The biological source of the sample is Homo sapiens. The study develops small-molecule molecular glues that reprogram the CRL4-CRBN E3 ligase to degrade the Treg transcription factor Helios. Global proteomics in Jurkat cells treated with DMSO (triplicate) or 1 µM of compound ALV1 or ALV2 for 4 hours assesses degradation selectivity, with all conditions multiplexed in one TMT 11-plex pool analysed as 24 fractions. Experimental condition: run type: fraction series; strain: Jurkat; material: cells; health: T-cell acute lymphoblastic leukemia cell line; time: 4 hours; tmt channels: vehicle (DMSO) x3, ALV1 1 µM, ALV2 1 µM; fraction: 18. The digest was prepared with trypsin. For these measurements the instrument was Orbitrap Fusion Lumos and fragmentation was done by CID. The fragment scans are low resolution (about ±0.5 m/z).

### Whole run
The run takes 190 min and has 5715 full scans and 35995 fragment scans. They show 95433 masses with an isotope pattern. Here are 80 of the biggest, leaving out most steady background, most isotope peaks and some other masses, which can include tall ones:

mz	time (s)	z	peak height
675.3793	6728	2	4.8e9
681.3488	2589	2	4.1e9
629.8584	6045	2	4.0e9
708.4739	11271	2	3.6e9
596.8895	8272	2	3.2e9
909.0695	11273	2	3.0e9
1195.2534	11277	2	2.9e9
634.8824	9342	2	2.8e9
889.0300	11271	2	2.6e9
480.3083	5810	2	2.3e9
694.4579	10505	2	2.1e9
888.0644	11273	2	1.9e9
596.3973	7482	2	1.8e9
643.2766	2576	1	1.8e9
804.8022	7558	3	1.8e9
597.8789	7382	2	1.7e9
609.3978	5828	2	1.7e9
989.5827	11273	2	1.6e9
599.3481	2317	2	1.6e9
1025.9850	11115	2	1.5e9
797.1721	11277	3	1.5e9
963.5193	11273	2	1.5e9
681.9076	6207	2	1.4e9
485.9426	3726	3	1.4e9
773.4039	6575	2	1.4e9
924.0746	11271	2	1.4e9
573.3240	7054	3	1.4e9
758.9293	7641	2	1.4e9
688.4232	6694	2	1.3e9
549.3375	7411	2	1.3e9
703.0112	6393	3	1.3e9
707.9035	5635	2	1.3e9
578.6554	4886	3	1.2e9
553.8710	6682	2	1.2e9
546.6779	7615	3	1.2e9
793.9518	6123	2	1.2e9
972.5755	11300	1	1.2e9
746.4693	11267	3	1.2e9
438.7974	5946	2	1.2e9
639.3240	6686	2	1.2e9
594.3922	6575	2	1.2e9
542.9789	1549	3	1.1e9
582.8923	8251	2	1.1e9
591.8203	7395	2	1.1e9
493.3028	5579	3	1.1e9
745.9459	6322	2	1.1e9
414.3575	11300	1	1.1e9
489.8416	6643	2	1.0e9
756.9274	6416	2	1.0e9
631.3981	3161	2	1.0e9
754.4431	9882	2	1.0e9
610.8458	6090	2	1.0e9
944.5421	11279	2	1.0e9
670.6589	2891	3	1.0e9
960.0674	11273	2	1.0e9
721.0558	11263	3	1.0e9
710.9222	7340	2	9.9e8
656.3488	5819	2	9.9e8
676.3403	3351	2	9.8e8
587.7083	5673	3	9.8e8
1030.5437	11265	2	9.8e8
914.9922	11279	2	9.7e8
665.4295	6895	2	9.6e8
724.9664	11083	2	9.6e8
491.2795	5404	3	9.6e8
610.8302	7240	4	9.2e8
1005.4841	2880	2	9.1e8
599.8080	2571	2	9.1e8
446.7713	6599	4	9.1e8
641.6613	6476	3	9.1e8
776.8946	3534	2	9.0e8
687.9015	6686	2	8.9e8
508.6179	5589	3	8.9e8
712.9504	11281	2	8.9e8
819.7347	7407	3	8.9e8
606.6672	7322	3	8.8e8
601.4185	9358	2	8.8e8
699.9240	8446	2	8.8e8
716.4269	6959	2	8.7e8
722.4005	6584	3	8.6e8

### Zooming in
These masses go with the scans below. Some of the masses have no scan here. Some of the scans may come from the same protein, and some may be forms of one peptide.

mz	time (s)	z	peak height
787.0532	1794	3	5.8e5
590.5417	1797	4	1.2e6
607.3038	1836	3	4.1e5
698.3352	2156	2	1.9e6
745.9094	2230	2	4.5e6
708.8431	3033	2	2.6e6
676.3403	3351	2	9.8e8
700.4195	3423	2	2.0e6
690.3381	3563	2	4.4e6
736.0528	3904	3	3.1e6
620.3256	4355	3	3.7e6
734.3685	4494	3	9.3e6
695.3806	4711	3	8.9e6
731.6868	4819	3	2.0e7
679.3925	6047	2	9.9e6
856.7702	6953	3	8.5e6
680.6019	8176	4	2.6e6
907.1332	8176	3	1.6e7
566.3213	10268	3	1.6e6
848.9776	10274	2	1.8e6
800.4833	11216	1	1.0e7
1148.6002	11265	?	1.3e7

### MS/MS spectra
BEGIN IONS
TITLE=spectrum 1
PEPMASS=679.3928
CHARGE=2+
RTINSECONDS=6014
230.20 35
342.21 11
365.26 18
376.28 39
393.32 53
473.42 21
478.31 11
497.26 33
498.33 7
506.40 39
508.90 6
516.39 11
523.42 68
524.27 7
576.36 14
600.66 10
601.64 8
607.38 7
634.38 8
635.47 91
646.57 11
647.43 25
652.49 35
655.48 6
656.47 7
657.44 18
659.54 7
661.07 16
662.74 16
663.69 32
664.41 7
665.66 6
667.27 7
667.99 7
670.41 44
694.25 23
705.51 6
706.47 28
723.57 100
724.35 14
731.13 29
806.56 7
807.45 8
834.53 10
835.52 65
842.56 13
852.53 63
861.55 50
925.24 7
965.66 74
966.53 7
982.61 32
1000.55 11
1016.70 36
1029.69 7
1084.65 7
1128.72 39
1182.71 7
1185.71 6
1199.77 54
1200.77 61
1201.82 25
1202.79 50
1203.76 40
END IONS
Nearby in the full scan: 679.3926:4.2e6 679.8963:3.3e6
Explained peaks: 376.28 y1 +K[+229.1629] | 523.42 y2 +F | 652.49 y3 +E | 723.57 y4 +A | 852.53 y5 +E | 965.66 y6 +L | 393.32 b1 +[+229.1629]-Y | 506.40 b2 +L | 635.47 b3 +E | 706.47 b4 +A | 835.52 b5 +E | 982.61 b6 +F | 634.38 y3-H2O | 705.51 y4-H2O | 834.53 y5-H2O | 365.26 a1 | 478.31 a2 | 607.38 a3 | 807.45 a5 | 670.41 parent-H2O++ | 524.27 y2 M+1 | 966.53 y6 M+1
Matches:
* [+229.1629]-YLEAEFK[+229.1629] | 0.99
Source protein: Nonsense-mediated mRNA decay factor SMG5 (SMG5, Q9UPR3)

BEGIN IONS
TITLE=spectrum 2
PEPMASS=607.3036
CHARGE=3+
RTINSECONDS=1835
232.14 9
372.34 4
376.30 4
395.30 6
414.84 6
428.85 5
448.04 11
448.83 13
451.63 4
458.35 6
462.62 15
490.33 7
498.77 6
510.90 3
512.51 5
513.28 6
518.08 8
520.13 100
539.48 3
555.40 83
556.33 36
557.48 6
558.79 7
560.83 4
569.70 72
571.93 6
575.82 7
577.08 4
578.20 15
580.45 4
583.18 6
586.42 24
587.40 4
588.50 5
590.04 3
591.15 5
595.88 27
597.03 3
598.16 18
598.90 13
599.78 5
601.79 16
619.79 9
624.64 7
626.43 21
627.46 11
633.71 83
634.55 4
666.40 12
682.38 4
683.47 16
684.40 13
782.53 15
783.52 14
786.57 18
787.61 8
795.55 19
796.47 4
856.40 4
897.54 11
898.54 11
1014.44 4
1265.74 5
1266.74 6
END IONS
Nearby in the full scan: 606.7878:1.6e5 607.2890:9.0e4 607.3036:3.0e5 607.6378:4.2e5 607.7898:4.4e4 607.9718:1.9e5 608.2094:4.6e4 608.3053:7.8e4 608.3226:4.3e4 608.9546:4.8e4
Explained peaks: 232.14 y2 +GR | 458.35 y4 +PE | 555.40 y5 +P | 683.47 y6 +Q | 782.53 y7 +V | 897.54 y8 +D | 518.08 y9++ +H | 598.16 y10++ +C[+57.0215] | 626.43 b4 | 462.62 b6++ +C[+57.0215]H | 520.13 b7++ +D | 569.70 b8++ +V | 1265.74 b9 +Q | 633.71 b9++ | 666.40 y6-NH3 | 510.90 b7-H2O++ | 372.34 a2 | 601.79 parent-H2O+++ | 556.33 y5 M+1
Matches:
* [+229.1629]-IGPEC[+57.0215]HDVQPPEGR | 0.99
Source protein: Pleckstrin homology domain-containing family B member 1 (PLEKHB1, Q9UF11)

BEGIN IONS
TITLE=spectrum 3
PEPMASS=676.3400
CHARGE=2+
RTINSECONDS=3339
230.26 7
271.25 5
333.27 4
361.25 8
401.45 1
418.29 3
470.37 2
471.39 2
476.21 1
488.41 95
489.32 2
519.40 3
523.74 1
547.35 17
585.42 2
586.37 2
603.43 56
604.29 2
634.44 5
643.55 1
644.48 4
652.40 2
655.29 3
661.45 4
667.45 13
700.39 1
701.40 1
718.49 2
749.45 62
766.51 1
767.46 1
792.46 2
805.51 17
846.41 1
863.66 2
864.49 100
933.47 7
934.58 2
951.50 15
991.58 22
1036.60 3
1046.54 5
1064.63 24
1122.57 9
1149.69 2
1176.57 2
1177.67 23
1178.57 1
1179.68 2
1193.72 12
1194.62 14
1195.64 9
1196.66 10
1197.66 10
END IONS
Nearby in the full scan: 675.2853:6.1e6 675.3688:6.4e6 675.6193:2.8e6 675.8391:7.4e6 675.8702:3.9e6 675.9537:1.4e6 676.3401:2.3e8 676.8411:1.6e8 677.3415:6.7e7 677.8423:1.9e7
Explained peaks: 488.41 y4 | 603.43 y5 +D | 805.51 y7 +SD | 991.58 y9 +GE | 361.25 b1 +[+229.1629]-M | 418.29 b2 +G | 547.35 b3 +E | 634.44 b4 +S | 749.45 b5 +D | 864.49 b6 +D | 951.50 b7 +S | 1064.63 b8 +I | 1177.67 b9 +L | 271.25 y2-NH3 | 471.39 y4-NH3 | 585.42 y5-H2O | 846.41 b6-H2O | 933.47 b7-H2O | 1046.54 b8-H2O | 333.27 a1 | 519.40 a3 | 1036.60 a8 | 667.45 parent-H2O++ | 489.32 y4 M+1 | 604.29 y5 M+1 | 1178.57 b9 M+1
Matches:
* [+229.1629]-MGESDDSILR | 0.99
Source protein: Small ribosomal subunit protein eS21 (RPS21, P63220)

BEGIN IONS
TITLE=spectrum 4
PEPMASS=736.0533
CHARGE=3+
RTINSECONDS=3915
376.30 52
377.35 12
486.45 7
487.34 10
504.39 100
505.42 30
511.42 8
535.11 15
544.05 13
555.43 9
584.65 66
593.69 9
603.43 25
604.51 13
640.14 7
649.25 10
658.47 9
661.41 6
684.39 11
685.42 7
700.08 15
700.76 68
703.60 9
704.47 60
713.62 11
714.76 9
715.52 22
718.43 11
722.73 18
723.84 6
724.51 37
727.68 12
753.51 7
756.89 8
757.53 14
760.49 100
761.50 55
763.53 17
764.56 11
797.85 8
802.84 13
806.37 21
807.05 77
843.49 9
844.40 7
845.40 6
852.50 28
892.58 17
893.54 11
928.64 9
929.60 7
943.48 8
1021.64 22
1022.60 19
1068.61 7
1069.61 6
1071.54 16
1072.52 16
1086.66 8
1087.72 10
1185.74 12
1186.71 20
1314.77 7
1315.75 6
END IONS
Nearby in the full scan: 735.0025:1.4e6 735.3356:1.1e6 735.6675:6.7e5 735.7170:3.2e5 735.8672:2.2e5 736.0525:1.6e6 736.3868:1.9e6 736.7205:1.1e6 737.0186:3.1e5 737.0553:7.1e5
Explained peaks: 376.30 y1 +K[+229.1629] | 504.39 y2 +Q | 603.43 y3 +V | 763.53 y4 +C[+57.0215] | 892.58 y5 +E | 1021.64 y6 +E | 511.42 y6++ | 640.14 y9++ +GTV | 661.41 b4 | 760.49 b5 +V | 928.64 b7 +PA | 1086.66 b9 +GT | 544.05 b9++ | 1185.74 b10 +V | 593.69 b10++ | 1314.77 b11 +E | 722.73 b12++ +E | 486.45 y2-H2O | 487.34 y2-NH3 | 1068.61 b9-H2O | 584.65 b10-H2O++ | 713.62 b12-H2O++ | 377.35 y1 M+1 | 505.42 y2 M+1 | 604.51 y3 M+1 | 761.50 b5 M+1 | 764.56 y4 M+1 | 893.54 y5 M+1 | 929.60 b7 M+1 | 1315.75 b11 M+1
Matches:
* [+229.1629]-QSTDVPAGTVEEC[+57.0215]VQK[+229.1629] | 0.99
Source protein: DnaJ homolog subfamily C member 24 (DNAJC24, Q6P3W2)

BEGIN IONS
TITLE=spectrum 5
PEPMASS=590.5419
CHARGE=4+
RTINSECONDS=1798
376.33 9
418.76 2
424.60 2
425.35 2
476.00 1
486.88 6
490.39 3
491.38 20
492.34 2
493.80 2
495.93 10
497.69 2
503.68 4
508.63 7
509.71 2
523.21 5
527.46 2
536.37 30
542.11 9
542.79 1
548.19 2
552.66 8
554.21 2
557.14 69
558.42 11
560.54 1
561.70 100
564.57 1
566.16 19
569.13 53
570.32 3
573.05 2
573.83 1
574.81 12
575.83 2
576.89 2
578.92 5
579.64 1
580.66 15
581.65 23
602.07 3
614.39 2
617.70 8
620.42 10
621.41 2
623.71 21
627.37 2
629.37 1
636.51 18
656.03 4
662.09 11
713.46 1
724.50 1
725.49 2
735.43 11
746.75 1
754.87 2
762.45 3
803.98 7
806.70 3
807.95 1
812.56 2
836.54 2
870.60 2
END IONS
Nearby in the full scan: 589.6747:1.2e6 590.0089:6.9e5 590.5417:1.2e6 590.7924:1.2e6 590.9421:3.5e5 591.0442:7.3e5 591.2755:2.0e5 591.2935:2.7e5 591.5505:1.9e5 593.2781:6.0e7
Explained peaks: 376.33 y1 +K[+229.1629] | 491.38 y2 +D | 620.42 y3 +E | 735.43 y4 +D | 495.93 y7++ +PGT | 558.42 b5++ | 602.07 b6++ +S | 762.45 b9++ +S[+79.9663]PG | 662.09 b13+++ | 636.51 b7-H3PO4++ | 566.16 parent-H3PO4++++ | 492.34 y2 M+1 | 621.41 y3 M+1
Matches:
* [+229.1629]-K[+229.1629]FDHESS[+79.9663]PGTDEDK[+229.1629] | 0.85
* [+229.1629]-K[+229.1629]FDHES[+79.9663]SPGTDEDK[+229.1629] | 0.15
Localization is not certain.
Source protein: Peptidyl-prolyl cis-trans isomerase G (PPIG, Q13427)

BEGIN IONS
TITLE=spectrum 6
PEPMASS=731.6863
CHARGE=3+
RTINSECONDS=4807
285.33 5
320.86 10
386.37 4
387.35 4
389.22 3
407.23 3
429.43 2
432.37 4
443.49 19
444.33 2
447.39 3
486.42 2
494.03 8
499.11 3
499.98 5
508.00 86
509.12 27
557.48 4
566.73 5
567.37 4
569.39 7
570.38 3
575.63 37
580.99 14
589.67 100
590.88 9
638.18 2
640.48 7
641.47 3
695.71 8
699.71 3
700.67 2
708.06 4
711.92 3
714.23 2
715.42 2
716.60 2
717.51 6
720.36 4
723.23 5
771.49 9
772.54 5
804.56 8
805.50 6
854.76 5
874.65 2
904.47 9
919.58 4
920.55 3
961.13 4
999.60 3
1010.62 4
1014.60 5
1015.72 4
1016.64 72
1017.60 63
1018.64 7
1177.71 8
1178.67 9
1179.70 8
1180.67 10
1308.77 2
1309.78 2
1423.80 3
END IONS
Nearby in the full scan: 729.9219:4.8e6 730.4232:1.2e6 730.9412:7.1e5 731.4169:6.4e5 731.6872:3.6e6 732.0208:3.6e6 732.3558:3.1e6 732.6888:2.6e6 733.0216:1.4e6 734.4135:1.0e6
Explained peaks: 486.42 y4 | 557.48 y5 +A | 717.51 y6 +C[+57.0215] | 804.56 y7 +S | 919.58 y8 +D | 1016.64 y9 +P | 1308.77 y11 +EY | 711.92 y12++ +N | 432.37 b2 +[+229.1629]-MA | 569.39 b3 +H | 285.33 b3++ | 640.48 b4 +A | 320.86 b4++ | 771.49 b5 +M | 386.37 b5++ | 443.49 b6++ +N | 1014.60 b7 +E | 508.00 b7++ | 1177.71 b8 +Y | 589.67 b8++ | 695.71 b10++ +PD | 999.60 y9-NH3 | 570.38 b3 M+1 | 641.47 b4 M+1 | 772.54 b5 M+1 | 1309.78 y11 M+1
Matches:
* [+229.1629]-MAHAMNEYPDSC[+57.0215]AVLVR | 0.99
Source protein: Methylthioribulose-1-phosphate dehydratase (APIP, Q96GX9)

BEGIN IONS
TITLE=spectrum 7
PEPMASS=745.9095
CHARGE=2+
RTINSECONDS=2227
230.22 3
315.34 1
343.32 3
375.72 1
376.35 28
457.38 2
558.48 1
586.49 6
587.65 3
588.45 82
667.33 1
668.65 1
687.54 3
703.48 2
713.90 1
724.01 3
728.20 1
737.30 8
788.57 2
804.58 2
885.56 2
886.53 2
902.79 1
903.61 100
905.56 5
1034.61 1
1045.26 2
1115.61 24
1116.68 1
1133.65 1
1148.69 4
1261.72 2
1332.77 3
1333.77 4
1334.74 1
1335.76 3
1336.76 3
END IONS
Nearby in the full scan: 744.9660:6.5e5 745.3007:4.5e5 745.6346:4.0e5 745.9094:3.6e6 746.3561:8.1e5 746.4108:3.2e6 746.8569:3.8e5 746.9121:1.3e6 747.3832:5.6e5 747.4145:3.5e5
Explained peaks: 376.35 y1 +K[+229.1629] | 588.45 y3 +PD | 905.56 y6 +TTD | 1148.69 y8 +NE | 343.32 b1 +[+229.1629]-L | 457.38 b2 +N | 586.49 b3 +E | 687.54 b4 +T | 788.57 b5 +T | 903.61 b6 +D | 1115.61 b8 +PD | 885.56 b6-H2O | 315.34 a1 | 558.48 a3 | 587.65 b3 M+1 | 1116.68 b8 M+1
Matches:
* [+229.1629]-LNETTDPDK[+229.1629] | 0.99
Source protein: Cysteine--tRNA ligase, cytoplasmic (CARS1, P49589)

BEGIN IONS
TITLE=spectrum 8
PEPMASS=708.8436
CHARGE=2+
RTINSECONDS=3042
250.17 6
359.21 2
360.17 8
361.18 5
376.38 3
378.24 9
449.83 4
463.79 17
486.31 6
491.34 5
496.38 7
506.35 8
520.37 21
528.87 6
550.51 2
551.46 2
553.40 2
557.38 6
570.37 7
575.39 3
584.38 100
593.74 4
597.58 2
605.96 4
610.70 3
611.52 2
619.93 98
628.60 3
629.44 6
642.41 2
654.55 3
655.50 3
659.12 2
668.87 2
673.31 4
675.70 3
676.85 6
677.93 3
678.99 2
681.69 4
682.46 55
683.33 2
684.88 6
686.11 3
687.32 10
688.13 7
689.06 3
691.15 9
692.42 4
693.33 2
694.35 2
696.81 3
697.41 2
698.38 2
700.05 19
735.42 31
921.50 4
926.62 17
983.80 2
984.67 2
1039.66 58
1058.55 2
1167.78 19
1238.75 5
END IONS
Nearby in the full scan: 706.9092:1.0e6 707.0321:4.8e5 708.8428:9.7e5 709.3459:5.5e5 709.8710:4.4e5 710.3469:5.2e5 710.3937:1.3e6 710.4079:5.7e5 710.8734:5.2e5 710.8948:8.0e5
Explained peaks: no ion series assigned
Matches: unknown

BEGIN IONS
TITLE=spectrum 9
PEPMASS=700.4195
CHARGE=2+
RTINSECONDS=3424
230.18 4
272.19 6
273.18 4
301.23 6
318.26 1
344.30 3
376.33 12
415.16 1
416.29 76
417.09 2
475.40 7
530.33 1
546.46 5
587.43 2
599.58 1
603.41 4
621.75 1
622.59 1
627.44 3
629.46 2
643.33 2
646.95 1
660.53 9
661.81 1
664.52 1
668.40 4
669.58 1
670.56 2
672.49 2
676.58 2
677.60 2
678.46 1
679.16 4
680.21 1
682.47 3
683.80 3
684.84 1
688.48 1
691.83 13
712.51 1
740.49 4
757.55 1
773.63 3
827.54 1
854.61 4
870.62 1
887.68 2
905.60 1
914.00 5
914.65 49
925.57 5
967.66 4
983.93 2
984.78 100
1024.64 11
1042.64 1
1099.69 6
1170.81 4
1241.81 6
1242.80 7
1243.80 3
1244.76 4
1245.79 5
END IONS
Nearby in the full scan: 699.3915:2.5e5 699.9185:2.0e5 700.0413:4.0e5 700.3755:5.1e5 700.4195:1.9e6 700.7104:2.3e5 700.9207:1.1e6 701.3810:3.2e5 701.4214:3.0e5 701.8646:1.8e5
Explained peaks: 376.33 y1 +K[+229.1629] | 475.40 y2 +V | 546.46 y3 +A | 660.53 y4 +N | 773.63 y5 +L | 984.78 y7 +PN | 1099.69 y8 +D | 301.23 b1 +[+229.1629]-A | 416.29 b2 +D | 627.44 b4 +PN | 740.49 b5 +L | 854.61 b6 +N | 925.57 b7 +A | 1024.64 b8 +V | 967.66 y7-NH3 | 691.83 parent-H2O++ | 417.09 b2 M+1
Matches:
* [+229.1629]-ADPNLNAVK[+229.1629] | 0.99
Source protein: Deubiquitinase MYSM1 (MYSM1, Q5VVJ2)

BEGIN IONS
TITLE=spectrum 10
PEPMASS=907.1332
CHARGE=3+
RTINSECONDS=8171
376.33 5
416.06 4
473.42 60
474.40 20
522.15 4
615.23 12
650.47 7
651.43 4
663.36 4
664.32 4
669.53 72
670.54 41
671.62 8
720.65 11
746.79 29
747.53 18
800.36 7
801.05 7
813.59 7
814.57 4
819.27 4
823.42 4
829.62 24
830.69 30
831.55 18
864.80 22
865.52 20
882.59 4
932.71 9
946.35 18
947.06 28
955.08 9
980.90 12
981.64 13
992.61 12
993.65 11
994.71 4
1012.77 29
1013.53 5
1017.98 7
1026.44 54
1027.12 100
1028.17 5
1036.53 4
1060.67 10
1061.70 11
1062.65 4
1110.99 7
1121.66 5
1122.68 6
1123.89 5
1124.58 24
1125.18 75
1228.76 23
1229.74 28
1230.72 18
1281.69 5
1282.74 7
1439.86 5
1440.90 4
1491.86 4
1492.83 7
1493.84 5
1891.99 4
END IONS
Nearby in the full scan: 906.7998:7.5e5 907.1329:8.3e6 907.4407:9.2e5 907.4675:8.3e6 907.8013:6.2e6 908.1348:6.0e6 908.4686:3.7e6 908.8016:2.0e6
Explained peaks: 376.33 y1 +K[+229.1629] | 473.42 y2 +P | 669.53 y4 +PV | 829.62 y5 +C[+57.0215] | 992.61 y6 +Y | 1121.66 y7 +E | 1281.69 y8 +C[+57.0215] | 1491.86 y10 +PL | 746.79 y10++ | 830.69 y12++ +PA | 650.47 b4 | 813.59 b5 +Y | 1060.67 b7 +SC[+57.0215] | 1228.76 b9 +PA | 615.23 b9++ | 663.36 b10++ +P | 864.80 b13++ +LC[+57.0215]E | 946.35 b14++ +Y | 1026.44 b15++ +C[+57.0215] | 882.59 b6-H2O | 474.40 y2 M+1 | 670.54 y4 M+1 | 814.57 b5 M+1
Matches:
* [+229.1629]-GHLLYSC[+57.0215]PAPLC[+57.0215]EYC[+57.0215]PVPK[+229.1629] | 0.99
Source protein: Zinc finger CCHC domain-containing protein 7 (ZCCHC7, Q8N3Z6)

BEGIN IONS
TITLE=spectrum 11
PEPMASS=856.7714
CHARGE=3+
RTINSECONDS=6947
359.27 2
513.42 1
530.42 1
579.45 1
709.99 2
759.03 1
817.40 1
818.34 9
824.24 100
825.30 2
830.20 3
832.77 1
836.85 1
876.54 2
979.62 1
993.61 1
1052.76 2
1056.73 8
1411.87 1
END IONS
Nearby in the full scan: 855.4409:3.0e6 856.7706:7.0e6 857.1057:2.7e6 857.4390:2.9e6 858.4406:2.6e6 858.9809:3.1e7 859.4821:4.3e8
Explained peaks: 359.27 y3 +PSR | 817.40 y7 | 513.42 b3 +[+229.1629]-LGL | 1052.76 b8 | 1411.87 b11 +C[+57.0215]AQ | 876.54 b14++ +PSR | 709.99 y13-H3PO4++ | 818.34 y15-H3PO4++ | 1056.73 b18-H3PO4++ | 824.24 parent-H3PO4+++
Matches:
* [+229.1629]-LGLPLLTDC[+57.0215]AQPSRPHGS[+79.9663]PSR | 0.85
Source protein: RNA polymerase II elongation factor ELL (ELL, P55199)

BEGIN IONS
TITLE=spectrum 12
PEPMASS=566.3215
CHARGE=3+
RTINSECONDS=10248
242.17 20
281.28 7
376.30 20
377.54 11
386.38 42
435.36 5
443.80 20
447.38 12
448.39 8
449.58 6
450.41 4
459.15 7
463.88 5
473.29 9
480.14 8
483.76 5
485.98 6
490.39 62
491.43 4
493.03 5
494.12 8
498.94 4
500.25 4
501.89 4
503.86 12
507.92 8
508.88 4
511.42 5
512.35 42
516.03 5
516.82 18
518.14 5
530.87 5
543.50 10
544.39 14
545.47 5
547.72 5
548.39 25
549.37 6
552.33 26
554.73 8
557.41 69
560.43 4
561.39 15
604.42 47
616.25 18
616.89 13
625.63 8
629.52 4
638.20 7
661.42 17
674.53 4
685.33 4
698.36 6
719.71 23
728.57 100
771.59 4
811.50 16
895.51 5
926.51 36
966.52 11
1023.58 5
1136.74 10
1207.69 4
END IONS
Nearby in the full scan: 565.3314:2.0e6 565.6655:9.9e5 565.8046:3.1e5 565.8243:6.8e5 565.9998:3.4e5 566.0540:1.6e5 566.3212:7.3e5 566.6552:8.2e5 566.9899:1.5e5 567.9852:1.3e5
Explained peaks: 376.30 y1 +K[+229.1629] | 490.39 y2 +N | 561.39 y3 +A | 281.28 y3++ | 674.53 y4 +L | 771.59 y5 +P | 386.38 y5++ | 443.80 y6++ +D | 500.25 y7++ +I | 728.57 y11++ | 242.17 b2 +LQ | 698.36 b6 | 811.50 b7 +I | 926.51 b8 +D | 463.88 b8++ | 1023.58 b9 +P | 512.35 b9++ | 1136.74 b10 +L | 1207.69 b11 +A | 604.42 b11++ | 661.42 b12++ +N | 473.29 y2-NH3 | 544.39 y3-NH3 | 545.47 y3-NH3 M+1
Matches:
* LQPPDFIDPLANK[+229.1629] | 0.99
Source protein: RNA polymerase II elongation factor ELL (ELL, P55199)

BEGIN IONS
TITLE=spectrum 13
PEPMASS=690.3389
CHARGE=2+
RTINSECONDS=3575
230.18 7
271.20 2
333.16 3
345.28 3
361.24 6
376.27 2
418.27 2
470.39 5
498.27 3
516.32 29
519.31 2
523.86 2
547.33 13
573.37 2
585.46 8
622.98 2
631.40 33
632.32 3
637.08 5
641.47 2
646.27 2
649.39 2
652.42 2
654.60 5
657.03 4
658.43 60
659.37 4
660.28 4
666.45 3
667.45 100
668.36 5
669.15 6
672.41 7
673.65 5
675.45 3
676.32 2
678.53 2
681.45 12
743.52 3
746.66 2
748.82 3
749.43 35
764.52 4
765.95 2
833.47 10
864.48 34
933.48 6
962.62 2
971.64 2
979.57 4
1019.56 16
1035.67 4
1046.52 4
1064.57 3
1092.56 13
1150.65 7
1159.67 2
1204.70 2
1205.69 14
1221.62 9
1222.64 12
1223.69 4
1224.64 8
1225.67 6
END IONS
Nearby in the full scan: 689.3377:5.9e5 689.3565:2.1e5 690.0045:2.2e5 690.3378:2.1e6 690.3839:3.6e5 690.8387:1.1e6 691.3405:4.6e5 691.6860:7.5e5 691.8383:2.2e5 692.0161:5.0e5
Against scan 3, the neutral mass is about 28.00 Da heavier. Recurring here: scan 3's b1, b2, b3, b5 and b6. Moved by the same mass: that scan's b7 to 979.57, b8 to 1092.56, b9 to 1205.69, y4 to 516.32, y5 to 631.40.
Explained peaks: 516.32 y4 | 631.40 y5 +D | 833.47 y7 +SD | 962.62 y8 +E | 1019.56 y9 +G | 361.24 b1 +[+229.1629]-M | 418.27 b2 +G | 547.33 b3 +E | 749.43 b5 +SD | 864.48 b6 +D | 979.57 b7 +S[+27.9949] | 1092.56 b8 +I | 1205.69 b9 +L | 271.20 y2-NH3 | 519.31 a3 | 1064.57 a8 | 681.45 parent-H2O++ | 632.32 y5 M+1
Matches:
* [+229.1629]-MGESDDS[+27.9949]ILR | 0.90
Source protein: Small ribosomal subunit protein eS21 (RPS21, P63220)

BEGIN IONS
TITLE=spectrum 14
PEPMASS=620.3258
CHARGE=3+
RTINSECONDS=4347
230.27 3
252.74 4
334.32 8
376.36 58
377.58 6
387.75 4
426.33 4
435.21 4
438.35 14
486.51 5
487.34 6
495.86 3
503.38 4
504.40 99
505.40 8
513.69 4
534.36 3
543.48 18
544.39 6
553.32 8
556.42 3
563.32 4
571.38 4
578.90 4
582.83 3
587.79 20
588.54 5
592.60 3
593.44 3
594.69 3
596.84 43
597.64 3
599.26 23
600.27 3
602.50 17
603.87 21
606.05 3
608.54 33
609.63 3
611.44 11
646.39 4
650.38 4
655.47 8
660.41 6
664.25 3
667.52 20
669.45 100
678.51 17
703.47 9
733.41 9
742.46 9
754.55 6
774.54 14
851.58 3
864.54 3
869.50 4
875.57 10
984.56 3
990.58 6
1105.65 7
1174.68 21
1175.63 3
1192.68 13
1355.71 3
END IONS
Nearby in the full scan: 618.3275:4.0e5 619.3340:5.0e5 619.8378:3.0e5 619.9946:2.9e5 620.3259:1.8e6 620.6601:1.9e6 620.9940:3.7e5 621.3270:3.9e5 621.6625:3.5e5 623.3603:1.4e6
Explained peaks: 376.36 y1 +K[+229.1629] | 504.40 y2 +Q | 252.74 y2++ | 667.52 y3 +Y | 334.32 y3++ | 754.55 y4 +S | 869.50 y5 +D | 984.56 y6 +D | 578.90 y8++ +AT | 703.47 b4 | 774.54 b5 +A | 875.57 b6 +T | 438.35 b6++ | 990.58 b7 +D | 495.86 b7++ | 1105.65 b8 +D | 553.32 b8++ | 1192.68 b9 +S | 596.84 b9++ | 1355.71 b10 +Y | 678.51 b10++ | 742.46 b11++ +Q | 851.58 y5-H2O | 534.36 y7-H2O++ | 426.33 b2-H2O | 1174.68 b9-H2O | 587.79 b9-H2O++ | 669.45 b10-H2O++ | 733.41 b11-H2O++ | 543.48 b3 or y7++ | 505.40 y2 M+1 | 1175.63 b9-H2O M+1
Matches:
* [+229.1629]-ITVC[+57.0215]ATDDSYQK[+229.1629] | 0.99
Source protein: RNA polymerase II elongation factor ELL (ELL, P55199)

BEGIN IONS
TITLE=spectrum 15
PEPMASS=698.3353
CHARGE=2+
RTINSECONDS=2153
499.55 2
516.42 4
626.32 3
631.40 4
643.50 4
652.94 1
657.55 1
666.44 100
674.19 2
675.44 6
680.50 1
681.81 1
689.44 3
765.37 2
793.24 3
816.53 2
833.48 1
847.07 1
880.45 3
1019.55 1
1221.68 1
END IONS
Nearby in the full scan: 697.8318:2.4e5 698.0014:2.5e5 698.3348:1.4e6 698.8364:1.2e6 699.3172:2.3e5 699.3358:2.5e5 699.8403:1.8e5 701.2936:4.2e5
Explained peaks: 516.42 y4 | 631.40 y5 +D | 765.37 b5 | 880.45 b6 +D | 1221.68 b9 +S[+27.9949]IL | 816.53 y7-NH3 | 689.44 parent-H2O++
Matches:
* [+229.1629]-M[+15.9949]GESDDS[+27.9949]ILR | 0.40
Source protein: Small ribosomal subunit protein eS21 (RPS21, P63220), if the peptide is right

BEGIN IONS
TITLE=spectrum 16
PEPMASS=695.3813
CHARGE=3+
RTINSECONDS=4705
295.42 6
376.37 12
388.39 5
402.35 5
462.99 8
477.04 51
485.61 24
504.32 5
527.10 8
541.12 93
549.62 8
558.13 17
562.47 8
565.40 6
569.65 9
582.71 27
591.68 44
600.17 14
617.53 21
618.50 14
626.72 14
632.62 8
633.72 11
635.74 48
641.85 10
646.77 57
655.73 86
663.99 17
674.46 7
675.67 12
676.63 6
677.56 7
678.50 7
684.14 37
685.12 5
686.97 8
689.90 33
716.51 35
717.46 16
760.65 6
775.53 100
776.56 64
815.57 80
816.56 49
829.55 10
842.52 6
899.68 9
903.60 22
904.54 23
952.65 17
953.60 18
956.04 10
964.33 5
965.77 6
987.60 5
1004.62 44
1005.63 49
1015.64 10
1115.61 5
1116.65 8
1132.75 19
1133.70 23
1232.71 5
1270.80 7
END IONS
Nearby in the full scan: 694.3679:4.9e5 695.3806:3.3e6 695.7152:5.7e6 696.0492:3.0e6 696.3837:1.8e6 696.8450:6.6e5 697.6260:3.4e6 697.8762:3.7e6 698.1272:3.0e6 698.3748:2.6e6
Explained peaks: 402.35 y3 +NIR | 565.40 y4 +Y | 775.53 y6 +PL | 388.39 y6++ | 903.60 y7 +Q | 1004.62 y8 +T | 1132.75 y9 +Q | 635.74 y10++ +H | 504.32 b2 +[+229.1629]-C[+57.0215]N | 617.53 b3 +I | 716.51 b4 +V | 815.57 b5 +V | 952.65 b6 +H | 477.04 b6++ | 541.12 b7++ +Q | 591.68 b8++ +T | 655.73 b9++ +Q | 760.65 b11++ +PL | 987.60 y8-NH3 | 558.13 y9-H2O++ | 717.46 b4 M+1 | 776.56 y6 M+1 | 816.56 b5 M+1
Matches:
* [+229.1629]-C[+57.0215]NIVVHQTQPLYNIR | 0.99
Source protein: Polycomb group RING finger protein 6 (PCGF6, Q9BYE7)

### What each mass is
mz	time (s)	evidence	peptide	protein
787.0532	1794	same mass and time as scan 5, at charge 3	[+229.1629]-K[+229.1629]FDHESS[+79.9663]PGTDEDK[+229.1629] (site uncertain)	PPIG
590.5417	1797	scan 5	[+229.1629]-K[+229.1629]FDHESS[+79.9663]PGTDEDK[+229.1629] (site uncertain)	PPIG
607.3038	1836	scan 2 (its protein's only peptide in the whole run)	[+229.1629]-IGPEC[+57.0215]HDVQPPEGR	PLEKHB1 (rests on one peptide)
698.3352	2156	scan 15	[+229.1629]-M[+15.9949]GESDDS[+27.9949]ILR (only a guess)	RPS21, if the peptide is right
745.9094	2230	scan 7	[+229.1629]-LNETTDPDK[+229.1629]	CARS1
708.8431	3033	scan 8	unknown	-
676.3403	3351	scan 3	[+229.1629]-MGESDDSILR	RPS21
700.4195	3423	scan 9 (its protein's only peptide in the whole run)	[+229.1629]-ADPNLNAVK[+229.1629]	MYSM1 (rests on one peptide)
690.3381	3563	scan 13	[+229.1629]-MGESDDS[+27.9949]ILR	RPS21
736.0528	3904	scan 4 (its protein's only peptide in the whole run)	[+229.1629]-QSTDVPAGTVEEC[+57.0215]VQK[+229.1629]	DNAJC24 (rests on one peptide)
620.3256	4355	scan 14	[+229.1629]-ITVC[+57.0215]ATDDSYQK[+229.1629]	ELL
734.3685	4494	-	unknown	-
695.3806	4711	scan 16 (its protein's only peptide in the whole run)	[+229.1629]-C[+57.0215]NIVVHQTQPLYNIR	PCGF6 (rests on one peptide)
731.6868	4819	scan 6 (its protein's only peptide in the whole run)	[+229.1629]-MAHAMNEYPDSC[+57.0215]AVLVR	APIP (rests on one peptide)
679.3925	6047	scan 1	[+229.1629]-YLEAEFK[+229.1629]	SMG5
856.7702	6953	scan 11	[+229.1629]-LGLPLLTDC[+57.0215]AQPSRPHGS[+79.9663]PSR	ELL
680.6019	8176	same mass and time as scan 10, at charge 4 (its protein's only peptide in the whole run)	[+229.1629]-GHLLYSC[+57.0215]PAPLC[+57.0215]EYC[+57.0215]PVPK[+229.1629]	ZCCHC7 (rests on one peptide)
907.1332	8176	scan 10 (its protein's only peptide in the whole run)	[+229.1629]-GHLLYSC[+57.0215]PAPLC[+57.0215]EYC[+57.0215]PVPK[+229.1629]	ZCCHC7 (rests on one peptide)
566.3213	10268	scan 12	LQPPDFIDPLANK[+229.1629]	ELL
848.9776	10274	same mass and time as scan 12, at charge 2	LQPPDFIDPLANK[+229.1629]	ELL
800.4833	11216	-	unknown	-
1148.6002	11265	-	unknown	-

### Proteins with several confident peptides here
- Scans 11, 12 and 14: 3 peptides of RNA polymerase II elongation factor ELL (ELL, P55199). These scans cover residues 118-129, 325-337 and 425-445 of its 621 residues.